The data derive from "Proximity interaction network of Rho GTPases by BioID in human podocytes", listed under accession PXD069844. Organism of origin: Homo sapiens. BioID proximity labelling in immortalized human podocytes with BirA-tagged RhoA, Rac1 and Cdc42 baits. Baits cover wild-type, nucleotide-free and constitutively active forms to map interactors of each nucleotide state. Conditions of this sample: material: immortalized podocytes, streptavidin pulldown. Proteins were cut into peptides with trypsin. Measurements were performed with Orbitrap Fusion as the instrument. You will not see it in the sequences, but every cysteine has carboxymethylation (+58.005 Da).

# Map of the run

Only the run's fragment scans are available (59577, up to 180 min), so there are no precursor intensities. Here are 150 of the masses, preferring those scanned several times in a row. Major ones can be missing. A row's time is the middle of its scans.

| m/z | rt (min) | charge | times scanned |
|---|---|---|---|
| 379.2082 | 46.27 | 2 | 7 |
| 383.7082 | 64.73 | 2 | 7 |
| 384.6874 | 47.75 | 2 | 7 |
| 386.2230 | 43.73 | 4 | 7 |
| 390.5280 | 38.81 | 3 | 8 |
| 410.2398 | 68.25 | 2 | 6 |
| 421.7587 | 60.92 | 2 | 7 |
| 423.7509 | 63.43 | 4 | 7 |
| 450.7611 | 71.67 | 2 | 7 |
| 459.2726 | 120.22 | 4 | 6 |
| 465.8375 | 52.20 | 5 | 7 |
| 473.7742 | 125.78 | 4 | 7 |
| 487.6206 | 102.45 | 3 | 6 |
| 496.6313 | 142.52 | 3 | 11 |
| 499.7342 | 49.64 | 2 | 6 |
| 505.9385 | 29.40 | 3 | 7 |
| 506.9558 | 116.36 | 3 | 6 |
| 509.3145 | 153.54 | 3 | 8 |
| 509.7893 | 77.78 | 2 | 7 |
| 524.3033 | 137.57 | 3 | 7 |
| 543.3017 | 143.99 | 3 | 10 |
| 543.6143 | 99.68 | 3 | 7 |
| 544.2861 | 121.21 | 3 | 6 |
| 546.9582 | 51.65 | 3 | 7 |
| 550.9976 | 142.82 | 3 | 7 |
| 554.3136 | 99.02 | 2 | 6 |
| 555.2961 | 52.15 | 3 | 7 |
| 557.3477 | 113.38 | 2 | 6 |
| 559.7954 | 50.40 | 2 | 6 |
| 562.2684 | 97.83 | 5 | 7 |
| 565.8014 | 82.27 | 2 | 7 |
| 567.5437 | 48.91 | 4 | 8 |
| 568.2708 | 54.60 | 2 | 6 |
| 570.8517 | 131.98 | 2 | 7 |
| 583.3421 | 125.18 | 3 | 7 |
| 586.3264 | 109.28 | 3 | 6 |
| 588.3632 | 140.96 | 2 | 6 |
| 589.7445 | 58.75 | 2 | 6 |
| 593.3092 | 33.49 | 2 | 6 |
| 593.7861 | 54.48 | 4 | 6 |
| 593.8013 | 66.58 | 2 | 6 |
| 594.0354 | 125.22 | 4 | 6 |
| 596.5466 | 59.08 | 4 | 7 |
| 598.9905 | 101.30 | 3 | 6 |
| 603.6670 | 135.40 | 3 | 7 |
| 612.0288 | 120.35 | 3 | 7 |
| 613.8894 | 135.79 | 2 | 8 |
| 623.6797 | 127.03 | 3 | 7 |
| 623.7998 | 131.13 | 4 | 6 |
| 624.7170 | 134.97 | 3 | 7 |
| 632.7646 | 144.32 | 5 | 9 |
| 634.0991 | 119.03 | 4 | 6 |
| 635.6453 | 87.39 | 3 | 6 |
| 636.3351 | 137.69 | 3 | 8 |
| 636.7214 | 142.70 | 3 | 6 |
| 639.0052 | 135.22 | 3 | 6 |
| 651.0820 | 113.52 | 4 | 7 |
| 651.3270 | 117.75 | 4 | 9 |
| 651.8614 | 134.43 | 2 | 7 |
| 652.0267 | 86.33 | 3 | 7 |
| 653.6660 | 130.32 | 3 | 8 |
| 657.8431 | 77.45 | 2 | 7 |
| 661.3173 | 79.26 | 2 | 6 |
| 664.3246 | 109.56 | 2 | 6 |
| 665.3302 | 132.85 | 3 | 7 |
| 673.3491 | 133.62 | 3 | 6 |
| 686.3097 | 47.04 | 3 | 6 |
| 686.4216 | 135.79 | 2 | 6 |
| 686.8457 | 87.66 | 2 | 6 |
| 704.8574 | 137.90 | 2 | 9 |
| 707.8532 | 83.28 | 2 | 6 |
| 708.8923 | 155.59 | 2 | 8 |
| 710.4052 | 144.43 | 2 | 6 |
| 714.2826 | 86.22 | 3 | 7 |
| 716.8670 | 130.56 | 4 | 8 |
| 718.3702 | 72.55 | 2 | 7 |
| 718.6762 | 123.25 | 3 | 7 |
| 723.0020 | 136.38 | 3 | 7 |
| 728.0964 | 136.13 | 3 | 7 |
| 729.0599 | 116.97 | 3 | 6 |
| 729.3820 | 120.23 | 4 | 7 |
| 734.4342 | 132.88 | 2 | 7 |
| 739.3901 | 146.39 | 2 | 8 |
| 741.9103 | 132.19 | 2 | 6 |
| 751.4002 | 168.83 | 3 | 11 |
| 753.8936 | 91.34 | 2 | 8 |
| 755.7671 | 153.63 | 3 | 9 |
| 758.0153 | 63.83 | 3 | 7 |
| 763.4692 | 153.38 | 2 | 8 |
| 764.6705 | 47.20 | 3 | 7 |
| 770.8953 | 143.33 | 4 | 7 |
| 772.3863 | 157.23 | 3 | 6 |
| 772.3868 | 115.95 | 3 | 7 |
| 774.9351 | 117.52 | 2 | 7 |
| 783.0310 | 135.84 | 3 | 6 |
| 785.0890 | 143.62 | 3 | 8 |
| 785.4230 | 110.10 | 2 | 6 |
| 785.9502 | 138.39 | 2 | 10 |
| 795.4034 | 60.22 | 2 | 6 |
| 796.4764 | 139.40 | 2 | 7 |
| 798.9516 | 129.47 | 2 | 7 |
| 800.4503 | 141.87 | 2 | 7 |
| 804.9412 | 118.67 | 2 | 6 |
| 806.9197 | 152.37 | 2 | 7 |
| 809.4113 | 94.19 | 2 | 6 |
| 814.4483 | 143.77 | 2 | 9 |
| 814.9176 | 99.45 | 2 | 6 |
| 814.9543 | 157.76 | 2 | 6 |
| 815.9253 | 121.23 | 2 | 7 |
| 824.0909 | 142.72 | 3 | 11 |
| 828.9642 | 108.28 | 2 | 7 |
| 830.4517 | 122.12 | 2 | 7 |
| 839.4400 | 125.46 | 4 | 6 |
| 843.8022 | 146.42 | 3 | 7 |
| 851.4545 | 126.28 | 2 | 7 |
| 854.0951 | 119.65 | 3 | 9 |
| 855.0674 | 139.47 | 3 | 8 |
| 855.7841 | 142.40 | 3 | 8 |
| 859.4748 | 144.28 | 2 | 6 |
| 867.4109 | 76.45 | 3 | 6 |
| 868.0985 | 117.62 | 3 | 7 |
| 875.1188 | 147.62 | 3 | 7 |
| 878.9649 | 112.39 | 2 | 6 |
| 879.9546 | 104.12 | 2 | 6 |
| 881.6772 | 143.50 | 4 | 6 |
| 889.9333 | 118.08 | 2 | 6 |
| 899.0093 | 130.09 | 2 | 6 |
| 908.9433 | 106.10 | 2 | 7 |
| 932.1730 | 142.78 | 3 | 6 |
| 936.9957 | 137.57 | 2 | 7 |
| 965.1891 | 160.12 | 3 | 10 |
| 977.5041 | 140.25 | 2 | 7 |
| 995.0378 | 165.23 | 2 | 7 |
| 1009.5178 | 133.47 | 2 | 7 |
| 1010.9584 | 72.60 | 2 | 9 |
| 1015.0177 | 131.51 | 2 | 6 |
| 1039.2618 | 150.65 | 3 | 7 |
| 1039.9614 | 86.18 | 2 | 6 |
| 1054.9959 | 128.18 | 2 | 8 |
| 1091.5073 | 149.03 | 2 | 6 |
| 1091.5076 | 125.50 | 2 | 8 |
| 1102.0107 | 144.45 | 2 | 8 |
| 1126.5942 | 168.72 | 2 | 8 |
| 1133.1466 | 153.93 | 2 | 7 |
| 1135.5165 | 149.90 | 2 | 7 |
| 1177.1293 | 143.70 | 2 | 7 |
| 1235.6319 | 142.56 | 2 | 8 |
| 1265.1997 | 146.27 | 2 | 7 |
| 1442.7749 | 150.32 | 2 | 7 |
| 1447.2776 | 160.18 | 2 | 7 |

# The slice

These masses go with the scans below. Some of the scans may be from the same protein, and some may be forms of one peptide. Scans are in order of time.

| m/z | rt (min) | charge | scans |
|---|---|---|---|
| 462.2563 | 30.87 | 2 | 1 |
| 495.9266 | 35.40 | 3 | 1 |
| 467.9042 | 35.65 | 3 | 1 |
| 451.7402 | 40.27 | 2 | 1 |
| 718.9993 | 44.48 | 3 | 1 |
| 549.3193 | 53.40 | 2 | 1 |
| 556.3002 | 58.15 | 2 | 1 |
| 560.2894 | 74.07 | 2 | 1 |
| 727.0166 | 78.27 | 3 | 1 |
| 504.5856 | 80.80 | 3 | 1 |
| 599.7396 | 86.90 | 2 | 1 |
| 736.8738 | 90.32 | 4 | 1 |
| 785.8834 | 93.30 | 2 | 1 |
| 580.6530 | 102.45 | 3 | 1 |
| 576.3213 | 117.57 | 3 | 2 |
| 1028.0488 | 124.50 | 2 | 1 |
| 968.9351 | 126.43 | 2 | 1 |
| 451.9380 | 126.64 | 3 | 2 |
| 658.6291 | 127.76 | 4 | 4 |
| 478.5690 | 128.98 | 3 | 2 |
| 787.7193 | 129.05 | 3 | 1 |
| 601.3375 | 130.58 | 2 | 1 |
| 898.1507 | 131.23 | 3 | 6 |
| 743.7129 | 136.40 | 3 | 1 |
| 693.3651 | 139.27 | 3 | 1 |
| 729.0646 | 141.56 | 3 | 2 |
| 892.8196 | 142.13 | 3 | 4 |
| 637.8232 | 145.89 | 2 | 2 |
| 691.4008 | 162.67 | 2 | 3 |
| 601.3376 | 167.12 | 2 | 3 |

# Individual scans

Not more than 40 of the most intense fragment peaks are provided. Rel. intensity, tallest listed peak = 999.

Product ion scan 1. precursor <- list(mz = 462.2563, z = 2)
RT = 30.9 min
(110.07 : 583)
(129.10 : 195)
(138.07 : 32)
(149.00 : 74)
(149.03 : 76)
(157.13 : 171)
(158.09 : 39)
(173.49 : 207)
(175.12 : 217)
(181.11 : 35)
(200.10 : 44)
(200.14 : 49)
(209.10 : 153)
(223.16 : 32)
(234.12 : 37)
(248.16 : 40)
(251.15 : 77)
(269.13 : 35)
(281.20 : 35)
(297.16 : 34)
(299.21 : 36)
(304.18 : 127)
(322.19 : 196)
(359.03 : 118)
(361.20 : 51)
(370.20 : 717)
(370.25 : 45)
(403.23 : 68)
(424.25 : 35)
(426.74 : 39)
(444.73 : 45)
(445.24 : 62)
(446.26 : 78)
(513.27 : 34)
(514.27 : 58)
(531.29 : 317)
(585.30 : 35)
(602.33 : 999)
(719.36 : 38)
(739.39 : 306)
Putative IDs:
#1 ALHAQVER (prob. 0.99)
From: Myb-binding protein 1A (MYBBP1A, Q9BQG0)
Peak assignments:
| m/z | ion |
|---|---|
| 110.07 | immonium H |
| 157.13 | a2 |
| 158.09 | y1-17 |
| 175.12 | y1 |
| 181.11 | int HA-28 |
| 200.10 | int AQ |
| 209.10 | int HA |
| 223.16 | int LH-28 |
| 251.15 | int LH |
| 304.18 | b3-18 |
| 322.19 | b3 |
| 361.20 | y6-18(2+) |
| 370.20 | y6(2+) |
| 403.23 | y3 |
| 426.74 | y7(2+) |
| 531.29 | y4 |
| 585.30 | y5-17 |
| 602.33 | y5 |
| 739.39 | y6 |

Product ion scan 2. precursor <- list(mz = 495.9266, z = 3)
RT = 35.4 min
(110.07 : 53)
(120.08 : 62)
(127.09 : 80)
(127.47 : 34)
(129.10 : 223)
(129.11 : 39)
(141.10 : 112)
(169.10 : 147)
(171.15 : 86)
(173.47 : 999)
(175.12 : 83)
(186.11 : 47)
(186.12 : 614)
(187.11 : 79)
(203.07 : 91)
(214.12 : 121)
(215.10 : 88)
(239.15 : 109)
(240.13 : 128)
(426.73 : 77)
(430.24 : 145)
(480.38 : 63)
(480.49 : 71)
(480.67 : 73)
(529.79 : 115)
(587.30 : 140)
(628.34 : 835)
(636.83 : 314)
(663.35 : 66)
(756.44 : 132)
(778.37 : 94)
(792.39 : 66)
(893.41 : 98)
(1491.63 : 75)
Putative IDs:
#1 NVVDSSQKPTPSAR (prob. 0.99)
From: Histone-lysine N-methyltransferase 2A (KMT2A, Q03164)
Peak assignments:
| m/z | ion |
|---|---|
| 175.12 | y1 |
| 186.12 | a2 |
| 187.11 | int VD-28 |
| 203.07 | int DS |
| 214.12 | b2 |
| 215.10 | int VD |
| 430.24 | y4 |
| 529.79 | y10(2+) |
| 587.30 | y11(2+) |
| 628.34 | y6 |
| 636.83 | y12(2+) |
| 756.44 | y7 |

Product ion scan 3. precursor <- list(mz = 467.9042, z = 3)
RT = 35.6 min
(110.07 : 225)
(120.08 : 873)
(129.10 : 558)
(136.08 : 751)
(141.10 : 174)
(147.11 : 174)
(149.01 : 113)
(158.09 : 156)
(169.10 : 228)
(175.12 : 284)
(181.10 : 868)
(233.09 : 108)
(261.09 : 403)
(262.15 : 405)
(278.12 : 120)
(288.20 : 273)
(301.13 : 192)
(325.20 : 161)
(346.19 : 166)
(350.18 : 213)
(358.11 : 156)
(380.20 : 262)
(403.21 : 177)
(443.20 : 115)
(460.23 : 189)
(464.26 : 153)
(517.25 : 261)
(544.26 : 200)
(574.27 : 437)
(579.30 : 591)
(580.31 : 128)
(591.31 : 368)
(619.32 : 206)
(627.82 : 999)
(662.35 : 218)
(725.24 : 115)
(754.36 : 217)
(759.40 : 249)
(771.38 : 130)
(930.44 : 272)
Putative IDs:
#1 FPARPGTTGGGGGGGR (prob. 0.99)
From: Histone-lysine N-methyltransferase 2A (KMT2A, Q03164)
Peak assignments:
| m/z | ion |
|---|---|
| 120.08 | immonium F |
| 158.09 | y1-17 |
| 175.12 | y1 |
| 325.20 | int PAR |
| 346.19 | y4 |
| 403.21 | y5 |
| 460.23 | y6 |
| 517.25 | y7 |
| 574.27 | y8 |
| 579.30 | y14(2+) |
| 627.82 | y15(2+) |
| 930.44 | y12 |

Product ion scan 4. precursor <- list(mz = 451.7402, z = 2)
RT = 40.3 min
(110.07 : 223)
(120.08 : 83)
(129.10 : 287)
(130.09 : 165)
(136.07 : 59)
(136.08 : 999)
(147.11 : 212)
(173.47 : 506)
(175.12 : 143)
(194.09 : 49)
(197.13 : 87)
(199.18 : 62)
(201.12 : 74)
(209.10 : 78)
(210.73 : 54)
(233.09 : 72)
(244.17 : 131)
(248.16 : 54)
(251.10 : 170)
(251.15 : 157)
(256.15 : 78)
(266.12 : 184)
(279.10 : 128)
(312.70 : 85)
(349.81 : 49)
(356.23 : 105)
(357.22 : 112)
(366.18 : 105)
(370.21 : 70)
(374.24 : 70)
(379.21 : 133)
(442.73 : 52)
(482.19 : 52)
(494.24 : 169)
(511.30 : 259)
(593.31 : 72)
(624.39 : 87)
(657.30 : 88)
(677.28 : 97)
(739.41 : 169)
Putative IDs:
#1 YDLHQVK (prob. 0.99)
From: Myb-binding protein 1A (MYBBP1A, Q9BQG0)
Peak assignments:
| m/z | ion |
|---|---|
| 110.07 | immonium H |
| 129.10 | y1-18 |
| 130.09 | y1-17 |
| 136.08 | immonium Y |
| 147.11 | y1 |
| 251.10 | a2 |
| 251.15 | int LH |
| 256.15 | y4(2+) |
| 266.12 | int HQ |
| 279.10 | b2 |
| 312.70 | y5(2+) |
| 356.23 | y3-18 |
| 357.22 | y3-17 |
| 366.18 | int DLH |
| 370.21 | y6(2+) |
| 374.24 | y3 |
| 379.21 | int LHQ |
| 442.73 | prec-18(2+) |
| 494.24 | int DLHQ |
| 511.30 | y4 |
| 624.39 | y5 |
| 657.30 | b5 |
| 739.41 | y6 |

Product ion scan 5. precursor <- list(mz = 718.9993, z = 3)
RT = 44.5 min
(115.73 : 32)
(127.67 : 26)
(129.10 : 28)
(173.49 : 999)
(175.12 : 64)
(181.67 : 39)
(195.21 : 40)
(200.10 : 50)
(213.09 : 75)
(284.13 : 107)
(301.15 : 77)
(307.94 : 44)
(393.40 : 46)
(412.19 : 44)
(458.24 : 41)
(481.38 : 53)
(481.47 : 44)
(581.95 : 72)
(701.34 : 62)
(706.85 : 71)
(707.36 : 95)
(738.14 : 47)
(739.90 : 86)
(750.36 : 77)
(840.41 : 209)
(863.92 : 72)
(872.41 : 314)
Putative IDs:
#1 DPAQPM(ox)SPGEATQSGARPADR (prob. 0.90)
From: Myb-binding protein 1A (MYBBP1A, Q9BQG0)
Peak assignments:
| m/z | ion |
|---|---|
| 175.12 | y1 |
| 213.09 | b2 |
| 284.13 | b3 |
| 301.15 | int ATQ |
| 412.19 | b4 |
| 458.24 | y4 |
| 706.85 | y14(2+) |
| 750.36 | y15(2+) |
| 840.41 | y17-64(2+) |
| 872.41 | y17(2+) |

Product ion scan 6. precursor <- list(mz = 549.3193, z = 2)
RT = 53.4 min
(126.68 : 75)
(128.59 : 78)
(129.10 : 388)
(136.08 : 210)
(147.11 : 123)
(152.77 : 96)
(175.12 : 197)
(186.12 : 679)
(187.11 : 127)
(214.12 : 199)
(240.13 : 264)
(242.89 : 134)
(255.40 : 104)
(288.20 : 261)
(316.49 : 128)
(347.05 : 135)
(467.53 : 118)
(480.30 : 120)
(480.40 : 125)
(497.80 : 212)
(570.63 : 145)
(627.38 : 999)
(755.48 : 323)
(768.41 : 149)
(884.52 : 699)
Putative IDs:
#1 NVEKPLELR (prob. 0.99)
From: Desmoglein-2 (DSG2, Q14126)
Peak assignments:
| m/z | ion |
|---|---|
| 175.12 | y1 |
| 186.12 | a2 |
| 214.12 | b2 |
| 288.20 | y2 |
| 627.38 | y5 |
| 755.48 | y6 |
| 884.52 | y7 |

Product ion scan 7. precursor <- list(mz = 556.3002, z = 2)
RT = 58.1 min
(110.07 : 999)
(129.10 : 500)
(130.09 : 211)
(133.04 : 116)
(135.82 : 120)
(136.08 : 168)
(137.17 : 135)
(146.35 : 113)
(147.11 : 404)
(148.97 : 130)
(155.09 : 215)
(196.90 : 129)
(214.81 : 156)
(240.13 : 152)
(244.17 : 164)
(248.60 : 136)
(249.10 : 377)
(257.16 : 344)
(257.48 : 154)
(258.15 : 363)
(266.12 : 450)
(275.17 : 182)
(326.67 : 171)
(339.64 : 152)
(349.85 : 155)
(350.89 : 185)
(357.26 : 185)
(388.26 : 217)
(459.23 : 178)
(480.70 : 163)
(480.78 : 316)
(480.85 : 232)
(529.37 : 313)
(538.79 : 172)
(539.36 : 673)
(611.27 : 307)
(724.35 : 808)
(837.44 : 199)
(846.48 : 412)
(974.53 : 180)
Putative IDs:
#1 HQACLLLQK (prob. 0.99)
From: Myb-binding protein 1A (MYBBP1A, Q9BQG0)
Peak assignments:
| m/z | ion |
|---|---|
| 110.07 | immonium H |
| 129.10 | y1-18 |
| 130.09 | y1-17 |
| 147.11 | y1 |
| 249.10 | b2-17 |
| 257.16 | y2-18 |
| 258.15 | y2-17 |
| 266.12 | b2 |
| 275.17 | y2 |
| 388.26 | y3 |
| 459.23 | int ACLL |
| 611.27 | b5 |
| 724.35 | b6 |
| 837.44 | b7 |
| 846.48 | y7 |
| 974.53 | y8 |

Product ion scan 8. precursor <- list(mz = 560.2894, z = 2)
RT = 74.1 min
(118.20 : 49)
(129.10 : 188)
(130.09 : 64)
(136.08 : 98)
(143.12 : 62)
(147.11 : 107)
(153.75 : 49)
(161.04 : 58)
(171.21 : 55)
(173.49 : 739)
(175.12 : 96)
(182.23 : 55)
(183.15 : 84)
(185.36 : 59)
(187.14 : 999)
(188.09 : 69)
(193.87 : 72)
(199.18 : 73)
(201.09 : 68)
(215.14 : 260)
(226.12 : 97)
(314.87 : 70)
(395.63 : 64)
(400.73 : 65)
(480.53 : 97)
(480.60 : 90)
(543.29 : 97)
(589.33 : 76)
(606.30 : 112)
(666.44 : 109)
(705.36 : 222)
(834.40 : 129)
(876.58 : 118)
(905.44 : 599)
Putative IDs:
#1 TLAEVCLGQK (prob. 0.99)
From: Desmoglein-2 (DSG2, Q14126)
Peak assignments:
| m/z | ion |
|---|---|
| 129.10 | y1-18 |
| 130.09 | y1-17 |
| 147.11 | y1 |
| 187.14 | a2 |
| 201.09 | int AE |
| 215.14 | b2 |
| 606.30 | y5 |
| 705.36 | y6 |
| 834.40 | y7 |
| 905.44 | y8 |

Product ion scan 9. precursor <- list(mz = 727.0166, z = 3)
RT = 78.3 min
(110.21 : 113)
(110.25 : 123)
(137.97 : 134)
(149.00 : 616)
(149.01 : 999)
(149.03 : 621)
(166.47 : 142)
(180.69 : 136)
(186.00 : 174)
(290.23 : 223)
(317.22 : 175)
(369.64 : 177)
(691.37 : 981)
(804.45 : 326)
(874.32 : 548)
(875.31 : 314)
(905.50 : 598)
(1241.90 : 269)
Putative IDs:
#1 SSSHDSGTDITSVTLGDTTAVK (prob. 0.60)
#2 anything else (prob. 0.40)
From: Histone-lysine N-methyltransferase 2A (KMT2A, Q03164), if the peptide is right
Peak assignments:
| m/z | ion |
|---|---|
| 317.22 | y3 |
| 691.37 | y7 |
| 804.45 | y8 |
| 874.32 | b9 |
| 905.50 | y9 |

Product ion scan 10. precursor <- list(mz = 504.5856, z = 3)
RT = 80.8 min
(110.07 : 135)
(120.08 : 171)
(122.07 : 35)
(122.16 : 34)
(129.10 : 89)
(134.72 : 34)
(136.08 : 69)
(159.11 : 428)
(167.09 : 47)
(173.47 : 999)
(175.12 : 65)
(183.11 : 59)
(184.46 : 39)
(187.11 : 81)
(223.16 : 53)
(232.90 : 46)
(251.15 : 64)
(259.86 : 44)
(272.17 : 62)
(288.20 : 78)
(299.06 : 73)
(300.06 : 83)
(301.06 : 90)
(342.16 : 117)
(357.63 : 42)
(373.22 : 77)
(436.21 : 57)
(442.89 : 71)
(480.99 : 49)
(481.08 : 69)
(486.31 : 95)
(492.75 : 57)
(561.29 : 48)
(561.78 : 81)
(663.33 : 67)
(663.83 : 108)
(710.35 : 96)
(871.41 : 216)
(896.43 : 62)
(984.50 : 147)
Putative IDs:
#1 SVFGHICSHLTPR (prob. 0.99)
From: Myb-binding protein 1A (MYBBP1A, Q9BQG0)
Peak assignments:
| m/z | ion |
|---|---|
| 110.07 | immonium H |
| 120.08 | immonium F |
| 159.11 | a2 |
| 175.12 | y1 |
| 187.11 | b2 |
| 272.17 | y2 |
| 342.16 | int FGH |
| 373.22 | y3 |
| 436.21 | y7(2+) |
| 486.31 | y4 |
| 492.75 | y8(2+) |
| 561.29 | y9(2+) |
| 663.33 | y11(2+) |
| 871.41 | y7 |
| 984.50 | y8 |

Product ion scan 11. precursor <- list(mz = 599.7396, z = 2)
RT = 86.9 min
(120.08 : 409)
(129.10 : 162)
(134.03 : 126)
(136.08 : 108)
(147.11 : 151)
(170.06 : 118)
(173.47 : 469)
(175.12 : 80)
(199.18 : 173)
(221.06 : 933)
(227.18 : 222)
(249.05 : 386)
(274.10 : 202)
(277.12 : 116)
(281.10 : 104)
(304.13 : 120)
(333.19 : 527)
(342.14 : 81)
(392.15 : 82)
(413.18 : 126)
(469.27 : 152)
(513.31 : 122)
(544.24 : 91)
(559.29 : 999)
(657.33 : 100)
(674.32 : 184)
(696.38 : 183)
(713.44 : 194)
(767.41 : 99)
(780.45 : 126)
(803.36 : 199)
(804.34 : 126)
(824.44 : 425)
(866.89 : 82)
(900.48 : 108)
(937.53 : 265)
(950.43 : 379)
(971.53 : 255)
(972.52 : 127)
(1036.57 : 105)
Putative IDs:
#1 SCFEDPEWK (prob. 0.99)
From: Myb-binding protein 1A (MYBBP1A, Q9BQG0)
Peak assignments:
| m/z | ion |
|---|---|
| 120.08 | immonium F |
| 129.10 | y1-18 |
| 147.11 | y1 |
| 221.06 | a2 |
| 249.05 | b2 |
| 277.12 | int FE |
| 333.19 | y2 |
| 392.15 | int FED |
| 413.18 | int PEW |
| 559.29 | y4 |
| 674.32 | y5 |
| 803.36 | y6 |
| 950.43 | y7 |

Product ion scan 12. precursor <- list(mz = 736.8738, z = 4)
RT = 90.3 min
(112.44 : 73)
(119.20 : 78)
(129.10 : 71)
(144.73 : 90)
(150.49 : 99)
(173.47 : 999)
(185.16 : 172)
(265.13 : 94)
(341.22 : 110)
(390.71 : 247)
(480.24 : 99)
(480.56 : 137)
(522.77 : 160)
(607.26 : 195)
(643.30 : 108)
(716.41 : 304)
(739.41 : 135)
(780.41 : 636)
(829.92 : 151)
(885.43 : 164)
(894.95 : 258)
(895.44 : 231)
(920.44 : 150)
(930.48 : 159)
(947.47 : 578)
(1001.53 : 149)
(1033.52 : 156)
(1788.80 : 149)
Putative IDs:
#1 VIQPHGGGSNPLEGTQHLQDVPYVM(ox)VR (prob. 0.60)
#2 anything else (prob. 0.40)
From: Desmoglein-2 (DSG2, Q14126), if the peptide is right
Peak assignments:
| m/z | ion |
|---|---|
| 185.16 | a2 |
| 341.22 | b3 |
| 390.71 | y6(2+) |
| 522.77 | b11(2+) |
| 716.41 | y6-64 |
| 780.41 | y6 |
| 829.92 | y14(2+) |
| 885.43 | y15-18(2+) |
| 947.47 | b10 |
| 1033.52 | b20(2+) |

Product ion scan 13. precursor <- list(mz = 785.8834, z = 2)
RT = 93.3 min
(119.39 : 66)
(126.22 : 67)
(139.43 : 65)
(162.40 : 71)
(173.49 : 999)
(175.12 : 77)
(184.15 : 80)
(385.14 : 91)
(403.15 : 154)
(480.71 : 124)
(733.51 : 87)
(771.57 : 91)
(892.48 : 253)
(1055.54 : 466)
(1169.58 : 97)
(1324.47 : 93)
Putative IDs:
#1 DTGEIYTTSVTLDR (prob. 0.90)
From: Desmoglein-2 (DSG2, Q14126)
Peak assignments:
| m/z | ion |
|---|---|
| 175.12 | y1 |
| 385.14 | b4-18 |
| 403.15 | b4 |
| 892.48 | y8 |
| 1055.54 | y9 |

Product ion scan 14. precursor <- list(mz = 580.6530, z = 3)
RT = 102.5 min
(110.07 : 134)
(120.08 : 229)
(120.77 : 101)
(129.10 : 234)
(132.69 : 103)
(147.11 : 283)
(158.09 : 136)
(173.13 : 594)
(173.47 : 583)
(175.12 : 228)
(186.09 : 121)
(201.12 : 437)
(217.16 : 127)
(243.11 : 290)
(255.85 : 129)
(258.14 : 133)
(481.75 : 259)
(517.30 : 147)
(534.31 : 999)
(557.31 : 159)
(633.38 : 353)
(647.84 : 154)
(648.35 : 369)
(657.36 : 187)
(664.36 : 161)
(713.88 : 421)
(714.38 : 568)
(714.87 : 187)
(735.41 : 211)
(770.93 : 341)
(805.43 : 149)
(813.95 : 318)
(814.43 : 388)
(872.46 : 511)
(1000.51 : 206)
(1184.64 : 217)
Putative IDs:
#1 ISINQALQHAFIQEK (prob. 0.99)
From: Serine/threonine-protein kinase PRP4 homolog (PRP4K, Q13523)
Peak assignments:
| m/z | ion |
|---|---|
| 110.07 | immonium H |
| 120.08 | immonium F |
| 129.10 | y1-18 |
| 147.11 | y1 |
| 173.13 | a2 |
| 201.12 | b2 |
| 243.11 | int NQ |
| 258.14 | y2-18 |
| 517.30 | y4 |
| 557.31 | y9(2+) |
| 647.84 | y11-18(2+) |
| 648.35 | y11-17(2+) |
| 664.36 | y5 |
| 713.88 | y12(2+) |
| 714.38 | y12(2+)+i |
| 735.41 | y6 |
| 805.43 | y14-17(2+) |
| 813.95 | y14(2+) |
| 872.46 | y7 |
| 1000.51 | y8 |
| 1184.64 | y10 |

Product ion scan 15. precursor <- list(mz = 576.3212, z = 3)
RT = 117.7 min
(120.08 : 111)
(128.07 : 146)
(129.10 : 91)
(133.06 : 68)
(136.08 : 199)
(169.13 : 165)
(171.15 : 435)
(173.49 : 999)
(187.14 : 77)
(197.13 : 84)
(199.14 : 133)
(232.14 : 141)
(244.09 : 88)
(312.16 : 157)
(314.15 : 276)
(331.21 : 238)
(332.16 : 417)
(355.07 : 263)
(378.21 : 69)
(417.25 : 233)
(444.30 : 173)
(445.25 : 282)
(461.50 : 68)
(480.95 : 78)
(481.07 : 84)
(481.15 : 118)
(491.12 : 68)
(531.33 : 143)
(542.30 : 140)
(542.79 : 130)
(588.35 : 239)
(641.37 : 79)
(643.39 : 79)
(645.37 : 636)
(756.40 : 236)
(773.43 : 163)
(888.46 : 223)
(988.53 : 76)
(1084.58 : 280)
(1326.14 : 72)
Putative IDs:
#1 VVPSFLPVDQGGSLVGR (prob. 0.99)
From: Desmoglein-2 (DSG2, Q14126)
Peak assignments:
| m/z | ion |
|---|---|
| 120.08 | immonium F |
| 169.13 | int VP-28 |
| 171.15 | a2 |
| 197.13 | int VP |
| 199.14 | b2 |
| 232.14 | y2 |
| 244.09 | int DQ |
| 312.16 | int PVD |
| 314.15 | int PSF-18 |
| 331.21 | y3 |
| 332.16 | int PSF |
| 444.30 | y4 |
| 445.25 | int PSFL |
| 531.33 | y5 |
| 542.30 | int PSFLP |
| 542.79 | y11(2+) |
| 588.35 | y6 |
| 641.37 | int PSFLPV |
| 643.39 | b6 |
| 645.37 | y7 |
| 756.40 | y8-17 |
| 773.43 | y8 |
| 888.46 | y9 |
| 1084.58 | y11 |

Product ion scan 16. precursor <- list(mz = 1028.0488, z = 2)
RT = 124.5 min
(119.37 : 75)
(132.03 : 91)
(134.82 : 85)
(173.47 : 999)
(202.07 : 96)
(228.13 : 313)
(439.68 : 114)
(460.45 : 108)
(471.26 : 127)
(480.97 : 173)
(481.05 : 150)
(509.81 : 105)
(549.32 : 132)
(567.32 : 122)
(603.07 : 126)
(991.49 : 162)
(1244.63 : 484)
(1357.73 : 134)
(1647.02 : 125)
Putative IDs:
#1 LNLSGVNLPGVLQQGCVSAK (prob. 0.60)
#2 anything else (prob. 0.40)
From: Ras-associated and pleckstrin homology domains-containing protein 1 (RAPH1, Q70E73), if the peptide is right
Peak assignments:
| m/z | ion |
|---|---|
| 228.13 | b2 |
| 567.32 | b6-17 |
| 991.49 | y9 |
| 1244.63 | y12 |
| 1357.73 | y13 |

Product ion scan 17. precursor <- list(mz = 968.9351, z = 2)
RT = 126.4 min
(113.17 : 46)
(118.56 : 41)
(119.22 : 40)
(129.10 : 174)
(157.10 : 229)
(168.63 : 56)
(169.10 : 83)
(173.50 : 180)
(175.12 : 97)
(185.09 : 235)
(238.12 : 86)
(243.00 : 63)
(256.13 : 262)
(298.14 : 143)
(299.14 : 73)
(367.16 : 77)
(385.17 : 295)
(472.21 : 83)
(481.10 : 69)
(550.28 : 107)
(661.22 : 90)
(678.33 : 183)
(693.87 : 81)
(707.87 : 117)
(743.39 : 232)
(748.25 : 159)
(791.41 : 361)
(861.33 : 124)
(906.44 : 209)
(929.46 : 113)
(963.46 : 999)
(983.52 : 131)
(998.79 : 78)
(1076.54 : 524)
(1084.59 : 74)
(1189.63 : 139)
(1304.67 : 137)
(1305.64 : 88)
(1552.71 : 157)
Putative IDs:
#1 SPAESCDLLGDIQTCIR (prob. 0.99)
From: Myb-binding protein 1A (MYBBP1A, Q9BQG0)
Peak assignments:
| m/z | ion |
|---|---|
| 157.10 | a2 |
| 169.10 | int PA |
| 175.12 | y1 |
| 185.09 | b2 |
| 238.12 | b3-18 |
| 256.13 | b3 |
| 298.14 | int PAE |
| 367.16 | b4-18 |
| 385.17 | b4 |
| 472.21 | b5 |
| 661.22 | int PAESCD |
| 678.33 | y5 |
| 748.25 | b7 |
| 791.41 | y6 |
| 861.33 | b8 |
| 906.44 | y7 |
| 963.46 | y8 |
| 1076.54 | y9 |
| 1189.63 | y10 |
| 1552.71 | y13 |

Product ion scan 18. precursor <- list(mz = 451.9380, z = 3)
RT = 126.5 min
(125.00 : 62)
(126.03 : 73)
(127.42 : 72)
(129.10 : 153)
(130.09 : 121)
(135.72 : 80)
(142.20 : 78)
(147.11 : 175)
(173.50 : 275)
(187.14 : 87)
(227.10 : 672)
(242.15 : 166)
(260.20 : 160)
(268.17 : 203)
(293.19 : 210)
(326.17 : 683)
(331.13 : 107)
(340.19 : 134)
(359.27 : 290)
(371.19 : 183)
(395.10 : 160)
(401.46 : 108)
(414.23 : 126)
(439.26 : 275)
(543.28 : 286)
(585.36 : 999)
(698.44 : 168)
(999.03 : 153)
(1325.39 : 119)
Putative IDs:
#1 ATLQEILPEVLK (prob. 0.99)
From: Myb-binding protein 1A (MYBBP1A, Q9BQG0)
Peak assignments:
| m/z | ion |
|---|---|
| 129.10 | y1-18 |
| 130.09 | y1-17 |
| 147.11 | y1 |
| 227.10 | int PE |
| 242.15 | int LQ |
| 260.20 | y2 |
| 268.17 | b3-18 |
| 293.19 | y5(2+) |
| 326.17 | int PEV |
| 340.19 | int LPE |
| 359.27 | y3 |
| 371.19 | int LQE |
| 439.26 | int LPEV |
| 543.28 | b5 |
| 585.36 | y5 |
| 698.44 | y6 |

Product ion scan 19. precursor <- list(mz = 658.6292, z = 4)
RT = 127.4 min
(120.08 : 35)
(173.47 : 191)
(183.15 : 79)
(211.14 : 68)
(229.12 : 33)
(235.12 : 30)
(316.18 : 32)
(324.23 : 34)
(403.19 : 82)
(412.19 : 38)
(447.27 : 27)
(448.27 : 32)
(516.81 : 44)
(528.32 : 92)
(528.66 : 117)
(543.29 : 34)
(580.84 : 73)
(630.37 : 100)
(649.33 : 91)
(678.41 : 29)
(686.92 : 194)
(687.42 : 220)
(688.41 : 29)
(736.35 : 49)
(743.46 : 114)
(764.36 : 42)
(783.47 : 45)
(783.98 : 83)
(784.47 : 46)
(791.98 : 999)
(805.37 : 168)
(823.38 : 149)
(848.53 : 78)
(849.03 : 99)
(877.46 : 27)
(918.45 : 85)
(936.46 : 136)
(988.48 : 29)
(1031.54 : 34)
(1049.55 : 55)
Putative IDs:
#1 HPVLCQSLLPILVQHITGPVRPR (prob. 0.99)
From: Myb-binding protein 1A (MYBBP1A, Q9BQG0)
Peak assignments:
| m/z | ion |
|---|---|
| 183.15 | int LP-28 |
| 211.14 | int LP |
| 235.12 | b2 |
| 316.18 | b3-18 |
| 324.23 | int LLP |
| 403.19 | b7-18(2+) |
| 412.19 | b7(2+) |
| 447.27 | b4 |
| 516.81 | y9(2+) |
| 528.32 | y14(3+) |
| 528.66 | y14(3+)+i |
| 580.84 | y10(2+) |
| 630.37 | y11(2+) |
| 686.92 | y12(2+) |
| 687.42 | y12(2+)+i |
| 736.35 | b6 |
| 743.46 | y13(2+) |
| 783.47 | y14-17(2+) |
| 783.98 | y14-17(2+)+i |
| 791.98 | y14(2+) |
| 805.37 | b7-18 |
| 823.38 | b7 |
| 848.53 | y15(2+) |
| 849.03 | y15(2+)+i |
| 918.45 | b8-18 |
| 936.46 | b8 |
| 1031.54 | b9-18 |
| 1049.55 | b9 |

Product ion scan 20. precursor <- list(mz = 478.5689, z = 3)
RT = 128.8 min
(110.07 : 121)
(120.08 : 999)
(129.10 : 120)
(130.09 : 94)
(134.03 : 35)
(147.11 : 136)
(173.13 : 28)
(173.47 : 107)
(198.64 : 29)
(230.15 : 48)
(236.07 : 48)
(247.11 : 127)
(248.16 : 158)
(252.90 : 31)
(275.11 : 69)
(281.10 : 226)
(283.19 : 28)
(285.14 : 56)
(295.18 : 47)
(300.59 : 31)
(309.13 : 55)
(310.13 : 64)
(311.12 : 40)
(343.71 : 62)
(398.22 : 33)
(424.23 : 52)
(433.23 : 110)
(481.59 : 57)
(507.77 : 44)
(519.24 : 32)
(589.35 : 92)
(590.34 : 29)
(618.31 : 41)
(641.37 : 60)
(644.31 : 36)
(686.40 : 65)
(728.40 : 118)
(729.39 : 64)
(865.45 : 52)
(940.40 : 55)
Putative IDs:
#1 FCLFHSFFVTK (prob. 0.99)
From: Myb-binding protein 1A (MYBBP1A, Q9BQG0)
Peak assignments:
| m/z | ion |
|---|---|
| 110.07 | immonium H |
| 120.08 | immonium F |
| 129.10 | y1-18 |
| 130.09 | y1-17 |
| 147.11 | y1 |
| 230.15 | y2-18 |
| 247.11 | int CL-28 |
| 248.16 | y2 |
| 275.11 | int CL |
| 281.10 | a2 |
| 285.14 | int FH |
| 398.22 | int LFH |
| 424.23 | y7-18(2+) |
| 433.23 | y7(2+) |
| 519.24 | int FHSF |
| 641.37 | y5 |
| 728.40 | y6 |
| 865.45 | y7 |
| 940.40 | b7 |

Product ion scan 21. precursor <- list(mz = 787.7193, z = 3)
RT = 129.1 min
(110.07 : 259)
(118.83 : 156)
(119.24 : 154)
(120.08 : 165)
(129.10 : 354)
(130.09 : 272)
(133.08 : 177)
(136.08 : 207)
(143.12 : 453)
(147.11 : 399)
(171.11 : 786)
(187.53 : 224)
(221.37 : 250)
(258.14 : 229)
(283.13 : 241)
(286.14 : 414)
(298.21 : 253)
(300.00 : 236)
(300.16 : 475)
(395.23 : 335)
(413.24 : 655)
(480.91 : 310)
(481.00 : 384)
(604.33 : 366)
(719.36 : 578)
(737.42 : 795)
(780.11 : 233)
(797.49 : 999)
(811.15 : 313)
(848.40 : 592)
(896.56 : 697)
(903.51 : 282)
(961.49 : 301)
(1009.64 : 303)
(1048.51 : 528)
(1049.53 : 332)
Putative IDs:
#1 AVELLGDIVQNCSLEDSQIEK (prob. 0.90)
From: Cytochrome b-c1 complex subunit 1, mitochondrial (UQCRC1, P31930)
Peak assignments:
| m/z | ion |
|---|---|
| 129.10 | y1-18 |
| 130.09 | y1-17 |
| 143.12 | a2 |
| 147.11 | y1 |
| 171.11 | b2 |
| 258.14 | y2-18 |
| 286.14 | int LGD |
| 300.16 | b3 |
| 395.23 | b4-18 |
| 413.24 | b4 |
| 604.33 | y5 |
| 719.36 | y6 |
| 848.40 | y7 |
| 961.49 | y8 |
| 1048.51 | y9 |

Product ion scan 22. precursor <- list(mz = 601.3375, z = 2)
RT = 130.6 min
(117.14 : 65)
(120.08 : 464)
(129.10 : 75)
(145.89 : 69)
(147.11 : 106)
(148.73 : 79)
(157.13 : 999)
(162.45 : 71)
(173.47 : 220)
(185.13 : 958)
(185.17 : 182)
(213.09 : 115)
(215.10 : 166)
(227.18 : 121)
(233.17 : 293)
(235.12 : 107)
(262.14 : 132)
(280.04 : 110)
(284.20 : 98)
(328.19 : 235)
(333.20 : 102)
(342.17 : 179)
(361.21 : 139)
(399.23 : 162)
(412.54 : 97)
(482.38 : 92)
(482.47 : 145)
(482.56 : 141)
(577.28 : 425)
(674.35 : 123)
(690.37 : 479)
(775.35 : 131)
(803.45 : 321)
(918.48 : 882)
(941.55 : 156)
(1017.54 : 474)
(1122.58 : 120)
Putative IDs:
#1 ALVDILSEVS(fo)K (prob. 0.90)
From: Myb-binding protein 1A (MYBBP1A, Q9BQG0)
Peak assignments:
| m/z | ion |
|---|---|
| 129.10 | y1-18 |
| 147.11 | y1 |
| 157.13 | a2 |
| 185.13 | b2 |
| 215.10 | int VD |
| 227.18 | int IL |
| 262.14 | y2 |
| 284.20 | b3 |
| 328.19 | int LVD |
| 361.21 | y3 |
| 399.23 | b4 |
| 577.28 | y5 |
| 690.37 | y6 |
| 803.45 | y7 |
| 918.48 | y8 |
| 1017.54 | y9 |

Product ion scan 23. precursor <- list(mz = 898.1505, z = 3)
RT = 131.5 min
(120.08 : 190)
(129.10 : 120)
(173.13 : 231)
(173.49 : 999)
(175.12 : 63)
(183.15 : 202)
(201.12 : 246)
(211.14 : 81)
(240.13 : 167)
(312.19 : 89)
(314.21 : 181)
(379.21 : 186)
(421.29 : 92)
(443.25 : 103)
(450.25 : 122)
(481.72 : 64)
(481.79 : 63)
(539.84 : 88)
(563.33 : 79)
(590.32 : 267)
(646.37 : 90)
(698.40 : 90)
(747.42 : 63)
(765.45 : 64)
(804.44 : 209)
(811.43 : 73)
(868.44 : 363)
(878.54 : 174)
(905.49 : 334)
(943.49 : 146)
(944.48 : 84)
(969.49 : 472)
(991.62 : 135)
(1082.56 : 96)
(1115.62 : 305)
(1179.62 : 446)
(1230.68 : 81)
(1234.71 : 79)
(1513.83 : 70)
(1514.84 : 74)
Putative IDs:
#1 SLIEKPPILSSSFNPITGTM(ox)LAGFR (prob. 0.99)
From: Mediator of RNA polymerase II transcription subunit 19 (MED19, A0JLT2)
Peak assignments:
| m/z | ion |
|---|---|
| 120.08 | immonium F |
| 173.13 | a2 |
| 175.12 | y1 |
| 183.15 | int PI-28 |
| 201.12 | b2 |
| 211.14 | int PI |
| 312.19 | int PIT |
| 314.21 | b3 |
| 379.21 | y3 |
| 421.29 | int PPIL |
| 443.25 | b4 |
| 450.25 | y4 |
| 539.84 | b10(2+) |
| 563.33 | y5 |
| 590.32 | y11(2+) |
| 646.37 | y6-64 |
| 747.42 | y7-64 |
| 765.45 | b7 |
| 804.44 | y8-64 |
| 868.44 | y8 |
| 878.54 | b8 |
| 905.49 | y9-64 |
| 969.49 | y9 |
| 991.62 | b9 |
| 1082.56 | y10 |
| 1115.62 | y11-64 |
| 1179.62 | y11 |
| 1234.71 | b12-18 |
| 1513.83 | b14 |
| 1514.84 | b14+i |

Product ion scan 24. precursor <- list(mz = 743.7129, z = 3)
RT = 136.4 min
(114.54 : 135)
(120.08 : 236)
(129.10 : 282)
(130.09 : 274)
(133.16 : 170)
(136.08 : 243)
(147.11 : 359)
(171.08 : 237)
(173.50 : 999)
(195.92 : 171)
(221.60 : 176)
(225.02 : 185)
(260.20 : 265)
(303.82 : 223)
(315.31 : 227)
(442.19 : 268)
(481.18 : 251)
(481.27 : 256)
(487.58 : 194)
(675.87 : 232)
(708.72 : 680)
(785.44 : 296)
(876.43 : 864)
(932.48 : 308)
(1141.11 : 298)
Putative IDs: no confident match

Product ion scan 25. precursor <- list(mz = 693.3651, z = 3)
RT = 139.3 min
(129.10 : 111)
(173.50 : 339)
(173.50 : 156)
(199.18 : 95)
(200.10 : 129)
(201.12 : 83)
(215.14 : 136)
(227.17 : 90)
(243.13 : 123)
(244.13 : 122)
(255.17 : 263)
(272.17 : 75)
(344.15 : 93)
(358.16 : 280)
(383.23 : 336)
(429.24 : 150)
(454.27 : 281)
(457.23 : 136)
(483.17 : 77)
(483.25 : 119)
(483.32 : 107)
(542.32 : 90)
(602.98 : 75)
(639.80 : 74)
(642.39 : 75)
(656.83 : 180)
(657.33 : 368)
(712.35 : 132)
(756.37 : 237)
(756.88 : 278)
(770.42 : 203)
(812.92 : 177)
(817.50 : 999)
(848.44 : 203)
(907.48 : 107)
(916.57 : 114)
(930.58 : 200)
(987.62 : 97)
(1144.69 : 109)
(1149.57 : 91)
Putative IDs:
#1 (fo)-LLQALAQYQNHLQEQPR (prob. 0.85)
#2 anything else (prob. 0.15)
From: Myb-binding protein 1A (MYBBP1A, Q9BQG0)
Peak assignments:
| m/z | ion |
|---|---|
| 227.17 | a2 |
| 255.17 | b2 |
| 272.17 | y2 |
| 383.23 | b3 |
| 454.27 | b4 |
| 656.83 | y10(2+) |
| 657.33 | y5 |
| 712.35 | y11-17(2+) |
| 756.37 | y12(2+) |
| 756.88 | y12(2+)+i |
| 770.42 | y6 |
| 812.92 | y13(2+) |
| 848.44 | y14(2+) |
| 907.48 | y7 |
| 1149.57 | y9 |

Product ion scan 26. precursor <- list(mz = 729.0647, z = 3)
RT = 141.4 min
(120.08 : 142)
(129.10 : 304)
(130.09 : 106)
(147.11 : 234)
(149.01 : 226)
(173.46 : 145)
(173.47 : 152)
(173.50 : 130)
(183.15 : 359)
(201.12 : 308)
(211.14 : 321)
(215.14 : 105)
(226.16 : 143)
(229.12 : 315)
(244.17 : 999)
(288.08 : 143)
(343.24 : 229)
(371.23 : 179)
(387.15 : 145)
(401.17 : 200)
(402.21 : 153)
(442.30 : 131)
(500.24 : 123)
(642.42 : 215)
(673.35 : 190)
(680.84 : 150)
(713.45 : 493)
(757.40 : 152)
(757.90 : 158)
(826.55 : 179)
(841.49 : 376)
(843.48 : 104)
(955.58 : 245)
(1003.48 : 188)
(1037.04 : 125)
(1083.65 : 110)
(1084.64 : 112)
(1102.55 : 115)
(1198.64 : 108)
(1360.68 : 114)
Putative IDs:
#1 LDGDVLM(ox)KDVQEIATVVVPK (prob. 0.99)
From: Protein LLP homolog (LLPH, Q9BRT6)
Peak assignments:
| m/z | ion |
|---|---|
| 129.10 | y1-18 |
| 130.09 | y1-17 |
| 147.11 | y1 |
| 201.12 | a2 |
| 226.16 | y2-18 |
| 229.12 | b2 |
| 244.17 | y2 |
| 288.08 | int DGD |
| 343.24 | y3 |
| 371.23 | int ATVV |
| 387.15 | int DGDV |
| 401.17 | b4 |
| 442.30 | y4 |
| 500.24 | b5 |
| 642.42 | y6 |
| 713.45 | y7 |
| 826.55 | y8 |
| 843.48 | y15(2+) |
| 955.58 | y9 |
| 1003.48 | b9 |
| 1083.65 | y10 |
| 1102.55 | b10 |

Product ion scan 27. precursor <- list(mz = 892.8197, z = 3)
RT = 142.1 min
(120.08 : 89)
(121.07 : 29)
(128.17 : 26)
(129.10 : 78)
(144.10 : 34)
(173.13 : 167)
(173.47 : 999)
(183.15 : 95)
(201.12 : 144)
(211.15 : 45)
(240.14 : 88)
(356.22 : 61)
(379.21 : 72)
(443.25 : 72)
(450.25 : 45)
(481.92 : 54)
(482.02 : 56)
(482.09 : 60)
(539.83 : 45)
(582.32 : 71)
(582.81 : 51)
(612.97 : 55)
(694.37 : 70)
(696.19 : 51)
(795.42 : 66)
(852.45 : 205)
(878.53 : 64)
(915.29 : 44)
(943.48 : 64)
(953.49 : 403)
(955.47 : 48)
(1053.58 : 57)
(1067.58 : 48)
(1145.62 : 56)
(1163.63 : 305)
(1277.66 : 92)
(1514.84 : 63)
Compared with scan 23, the neutral mass is about 15.99 Da lighter. The peaks in common include that scan's b2, b4, b8, b10(2+), y3 and y4. Shifted by that mass, divided by the ion's charge: scan 23's y8 to 852.45, y9 to 953.49, y11 to 1163.63, y11(2+) to 582.32.
Putative IDs:
#1 SLIEKPPILSSSFNPITGTMLAGFR (prob. 0.99)
From: Mediator of RNA polymerase II transcription subunit 19 (MED19, A0JLT2)
Peak assignments:
| m/z | ion |
|---|---|
| 120.08 | immonium F |
| 173.13 | a2 |
| 183.15 | int PI-28 |
| 201.12 | b2 |
| 211.15 | int PI |
| 356.22 | int LIE |
| 379.21 | y3 |
| 443.25 | b4 |
| 450.25 | y4 |
| 539.83 | b10(2+) |
| 582.32 | y11(2+) |
| 694.37 | y6 |
| 795.42 | y7 |
| 852.45 | y8 |
| 878.53 | b8 |
| 953.49 | y9 |
| 1145.62 | y11-18 |
| 1163.63 | y11 |
| 1277.66 | y12 |

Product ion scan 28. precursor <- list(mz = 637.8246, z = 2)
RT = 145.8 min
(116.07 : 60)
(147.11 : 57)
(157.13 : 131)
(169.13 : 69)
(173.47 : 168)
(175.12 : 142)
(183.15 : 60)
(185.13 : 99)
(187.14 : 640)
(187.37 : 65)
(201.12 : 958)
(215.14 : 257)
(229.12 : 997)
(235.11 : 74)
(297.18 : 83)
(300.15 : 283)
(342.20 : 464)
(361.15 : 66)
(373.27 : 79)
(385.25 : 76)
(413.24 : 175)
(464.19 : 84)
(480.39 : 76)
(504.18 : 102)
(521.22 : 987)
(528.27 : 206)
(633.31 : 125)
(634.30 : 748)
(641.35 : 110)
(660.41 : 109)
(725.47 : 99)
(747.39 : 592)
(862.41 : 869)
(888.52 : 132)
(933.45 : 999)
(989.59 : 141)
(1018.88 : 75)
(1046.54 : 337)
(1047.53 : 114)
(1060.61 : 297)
Putative IDs:
#1 DLLADLIGCQR (prob. 0.99)
From: Serine/threonine-protein kinase PRP4 homolog (PRP4K, Q13523)
Peak assignments:
| m/z | ion |
|---|---|
| 157.13 | int LA-28 |
| 175.12 | y1 |
| 185.13 | int LA |
| 201.12 | a2 |
| 229.12 | b2 |
| 300.15 | int LAD |
| 342.20 | b3 |
| 385.25 | a4 |
| 413.24 | b4 |
| 464.19 | y3 |
| 504.18 | y4-17 |
| 521.22 | y4 |
| 528.27 | b5 |
| 634.30 | y5 |
| 641.35 | b6 |
| 747.39 | y6 |
| 862.41 | y7 |
| 933.45 | y8 |
| 1046.54 | y9 |

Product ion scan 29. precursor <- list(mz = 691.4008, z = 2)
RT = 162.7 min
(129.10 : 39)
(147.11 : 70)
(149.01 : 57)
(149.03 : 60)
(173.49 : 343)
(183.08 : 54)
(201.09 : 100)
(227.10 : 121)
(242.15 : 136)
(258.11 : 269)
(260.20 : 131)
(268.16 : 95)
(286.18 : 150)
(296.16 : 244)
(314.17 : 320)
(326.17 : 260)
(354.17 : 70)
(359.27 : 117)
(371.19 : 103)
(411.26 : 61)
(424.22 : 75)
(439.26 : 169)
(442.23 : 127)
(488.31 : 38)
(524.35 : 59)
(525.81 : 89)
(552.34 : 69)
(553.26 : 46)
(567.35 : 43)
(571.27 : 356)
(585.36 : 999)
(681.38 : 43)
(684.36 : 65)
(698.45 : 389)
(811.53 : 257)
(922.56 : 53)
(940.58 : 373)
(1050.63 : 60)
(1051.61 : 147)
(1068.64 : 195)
Relative to scan 18, this peptide measures about 27.99 Da heavier. Shared peaks include that scan's y1, y2, y3, y5 and y6. Shifted by that mass: that scan's b5 to 571.27.
Putative IDs:
#1 (fo)-ATLQEILPEVLK (prob. 0.85)
#2 anything else (prob. 0.15)
From: Myb-binding protein 1A (MYBBP1A, Q9BQG0)
Peak assignments:
| m/z | ion |
|---|---|
| 129.10 | y1-18 |
| 147.11 | y1 |
| 183.08 | b2-18 |
| 201.09 | b2 |
| 227.10 | int PE |
| 242.15 | int LQ |
| 258.11 | int QE |
| 260.20 | y2 |
| 286.18 | a3 |
| 296.16 | b3-18 |
| 314.17 | b3 |
| 326.17 | int PEV |
| 359.27 | y3 |
| 371.19 | int LQE |
| 424.22 | b4-18 |
| 439.26 | int LPEV |
| 442.23 | b4 |
| 488.31 | y4 |
| 525.81 | y9-18(2+) |
| 553.26 | b5-18 |
| 567.35 | y5-18 |
| 571.27 | b5 |
| 585.36 | y5 |
| 684.36 | b6 |
| 698.45 | y6 |
| 811.53 | y7 |
| 922.56 | y8-18 |
| 940.58 | y8 |
| 1050.63 | y9-18 |
| 1051.61 | y9-17 |
| 1068.64 | y9 |

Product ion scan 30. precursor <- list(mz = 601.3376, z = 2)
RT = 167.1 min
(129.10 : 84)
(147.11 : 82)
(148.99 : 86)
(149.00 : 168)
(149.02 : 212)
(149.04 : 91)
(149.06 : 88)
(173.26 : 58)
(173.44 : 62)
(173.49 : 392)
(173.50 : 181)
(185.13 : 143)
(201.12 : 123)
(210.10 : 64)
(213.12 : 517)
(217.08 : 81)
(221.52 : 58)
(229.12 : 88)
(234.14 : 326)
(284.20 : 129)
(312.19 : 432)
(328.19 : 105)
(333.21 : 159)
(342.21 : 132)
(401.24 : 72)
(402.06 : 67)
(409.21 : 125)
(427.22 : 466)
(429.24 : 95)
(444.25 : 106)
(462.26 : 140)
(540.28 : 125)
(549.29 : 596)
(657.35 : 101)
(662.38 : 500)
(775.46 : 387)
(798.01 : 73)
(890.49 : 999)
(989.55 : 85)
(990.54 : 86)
Putative IDs:
#1 (fo)-ALVDILSEVSK (prob. 0.90)
From: Myb-binding protein 1A (MYBBP1A, Q9BQG0)
Peak assignments:
| m/z | ion |
|---|---|
| 129.10 | y1-18 |
| 147.11 | y1 |
| 185.13 | a2 |
| 201.12 | int LS |
| 213.12 | b2 |
| 217.08 | int SE |
| 229.12 | int DI |
| 234.14 | y2 |
| 284.20 | a3 |
| 312.19 | b3 |
| 328.19 | int LVD |
| 333.21 | y3 |
| 342.21 | int DIL |
| 409.21 | b4-18 |
| 427.22 | b4 |
| 429.24 | int DILS |
| 444.25 | y4-18 |
| 462.26 | y4 |
| 549.29 | y5 |
| 662.38 | y6 |
| 775.46 | y7 |
| 890.49 | y8 |
| 989.55 | y9 |

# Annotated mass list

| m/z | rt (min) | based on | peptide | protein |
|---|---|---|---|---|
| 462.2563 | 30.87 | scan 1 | ALHAQVER | MYBBP1A |
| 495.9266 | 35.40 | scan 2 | NVVDSSQKPTPSAR | KMT2A |
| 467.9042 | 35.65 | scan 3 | FPARPGTTGGGGGGGR | KMT2A |
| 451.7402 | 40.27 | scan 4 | YDLHQVK | MYBBP1A |
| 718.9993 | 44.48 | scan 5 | DPAQPM(ox)SPGEATQSGARPADR | MYBBP1A |
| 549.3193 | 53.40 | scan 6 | NVEKPLELR | DSG2 |
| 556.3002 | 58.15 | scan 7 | HQACLLLQK | MYBBP1A |
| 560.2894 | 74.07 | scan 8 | TLAEVCLGQK | DSG2 |
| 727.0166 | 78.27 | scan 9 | SSSHDSGTDITSVTLGDTTAVK (uncertain) | KMT2A, if the peptide is right |
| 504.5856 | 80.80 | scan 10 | SVFGHICSHLTPR | MYBBP1A |
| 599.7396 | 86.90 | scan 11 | SCFEDPEWK | MYBBP1A |
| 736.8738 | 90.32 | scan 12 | VIQPHGGGSNPLEGTQHLQDVPYVM(ox)VR (uncertain) | DSG2, if the peptide is right |
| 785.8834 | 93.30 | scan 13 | DTGEIYTTSVTLDR | DSG2 |
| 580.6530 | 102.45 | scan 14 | ISINQALQHAFIQEK | PRP4K |
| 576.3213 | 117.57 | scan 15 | VVPSFLPVDQGGSLVGR | DSG2 |
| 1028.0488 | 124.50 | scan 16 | LNLSGVNLPGVLQQGCVSAK (uncertain) | RAPH1, if the peptide is right |
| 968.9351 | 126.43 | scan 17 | SPAESCDLLGDIQTCIR | MYBBP1A |
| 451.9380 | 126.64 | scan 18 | ATLQEILPEVLK | MYBBP1A |
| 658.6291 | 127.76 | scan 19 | HPVLCQSLLPILVQHITGPVRPR | MYBBP1A |
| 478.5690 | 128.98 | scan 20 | FCLFHSFFVTK | MYBBP1A |
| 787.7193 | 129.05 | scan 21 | AVELLGDIVQNCSLEDSQIEK | UQCRC1 |
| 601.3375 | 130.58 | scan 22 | ALVDILSEVS(fo)K | MYBBP1A |
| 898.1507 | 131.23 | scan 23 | SLIEKPPILSSSFNPITGTM(ox)LAGFR | MED19 |
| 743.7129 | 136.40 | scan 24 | unassigned | - |
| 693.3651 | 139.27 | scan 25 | (fo)-LLQALAQYQNHLQEQPR | MYBBP1A |
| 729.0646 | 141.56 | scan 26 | LDGDVLM(ox)KDVQEIATVVVPK | LLPH |
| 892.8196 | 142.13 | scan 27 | SLIEKPPILSSSFNPITGTMLAGFR | MED19 |
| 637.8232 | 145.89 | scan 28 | DLLADLIGCQR | PRP4K |
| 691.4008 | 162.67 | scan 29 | (fo)-ATLQEILPEVLK | MYBBP1A |
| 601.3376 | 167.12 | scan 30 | (fo)-ALVDILSEVSK | MYBBP1A |

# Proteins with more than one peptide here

- Scans 1, 4, 5, 7, 10, 11, 17, 18, 19, 20, 22, 25, 29 and 30: 12 peptides of Myb-binding protein 1A (MYBBP1A, Q9BQG0). These scans cover residues 5-25, 119-125, 162-178, 180-202, 478-488, 609-625, 672-684, 899-906, 1005-1036 and 1045-1053 of its 1328 residues.
- Scans 2 and 3: 2 peptides of Histone-lysine N-methyltransferase 2A (KMT2A, Q03164). These scans cover residues 9-24 and 1236-1249 of its 3969 residues. Scan 9 may belong here too.
- Scans 6, 8, 13 and 15: 4 peptides of Desmoglein-2 (DSG2, Q14126). These scans cover residues 138-146, 216-229, 668-684 and 835-844 of its 1118 residues. Scan 12 may belong here too.
- Scans 14 and 28: 2 peptides of Serine/threonine-protein kinase PRP4 homolog (PRP4K, Q13523). These scans cover residues 954-964 and 992-1006 of its 1007 residues.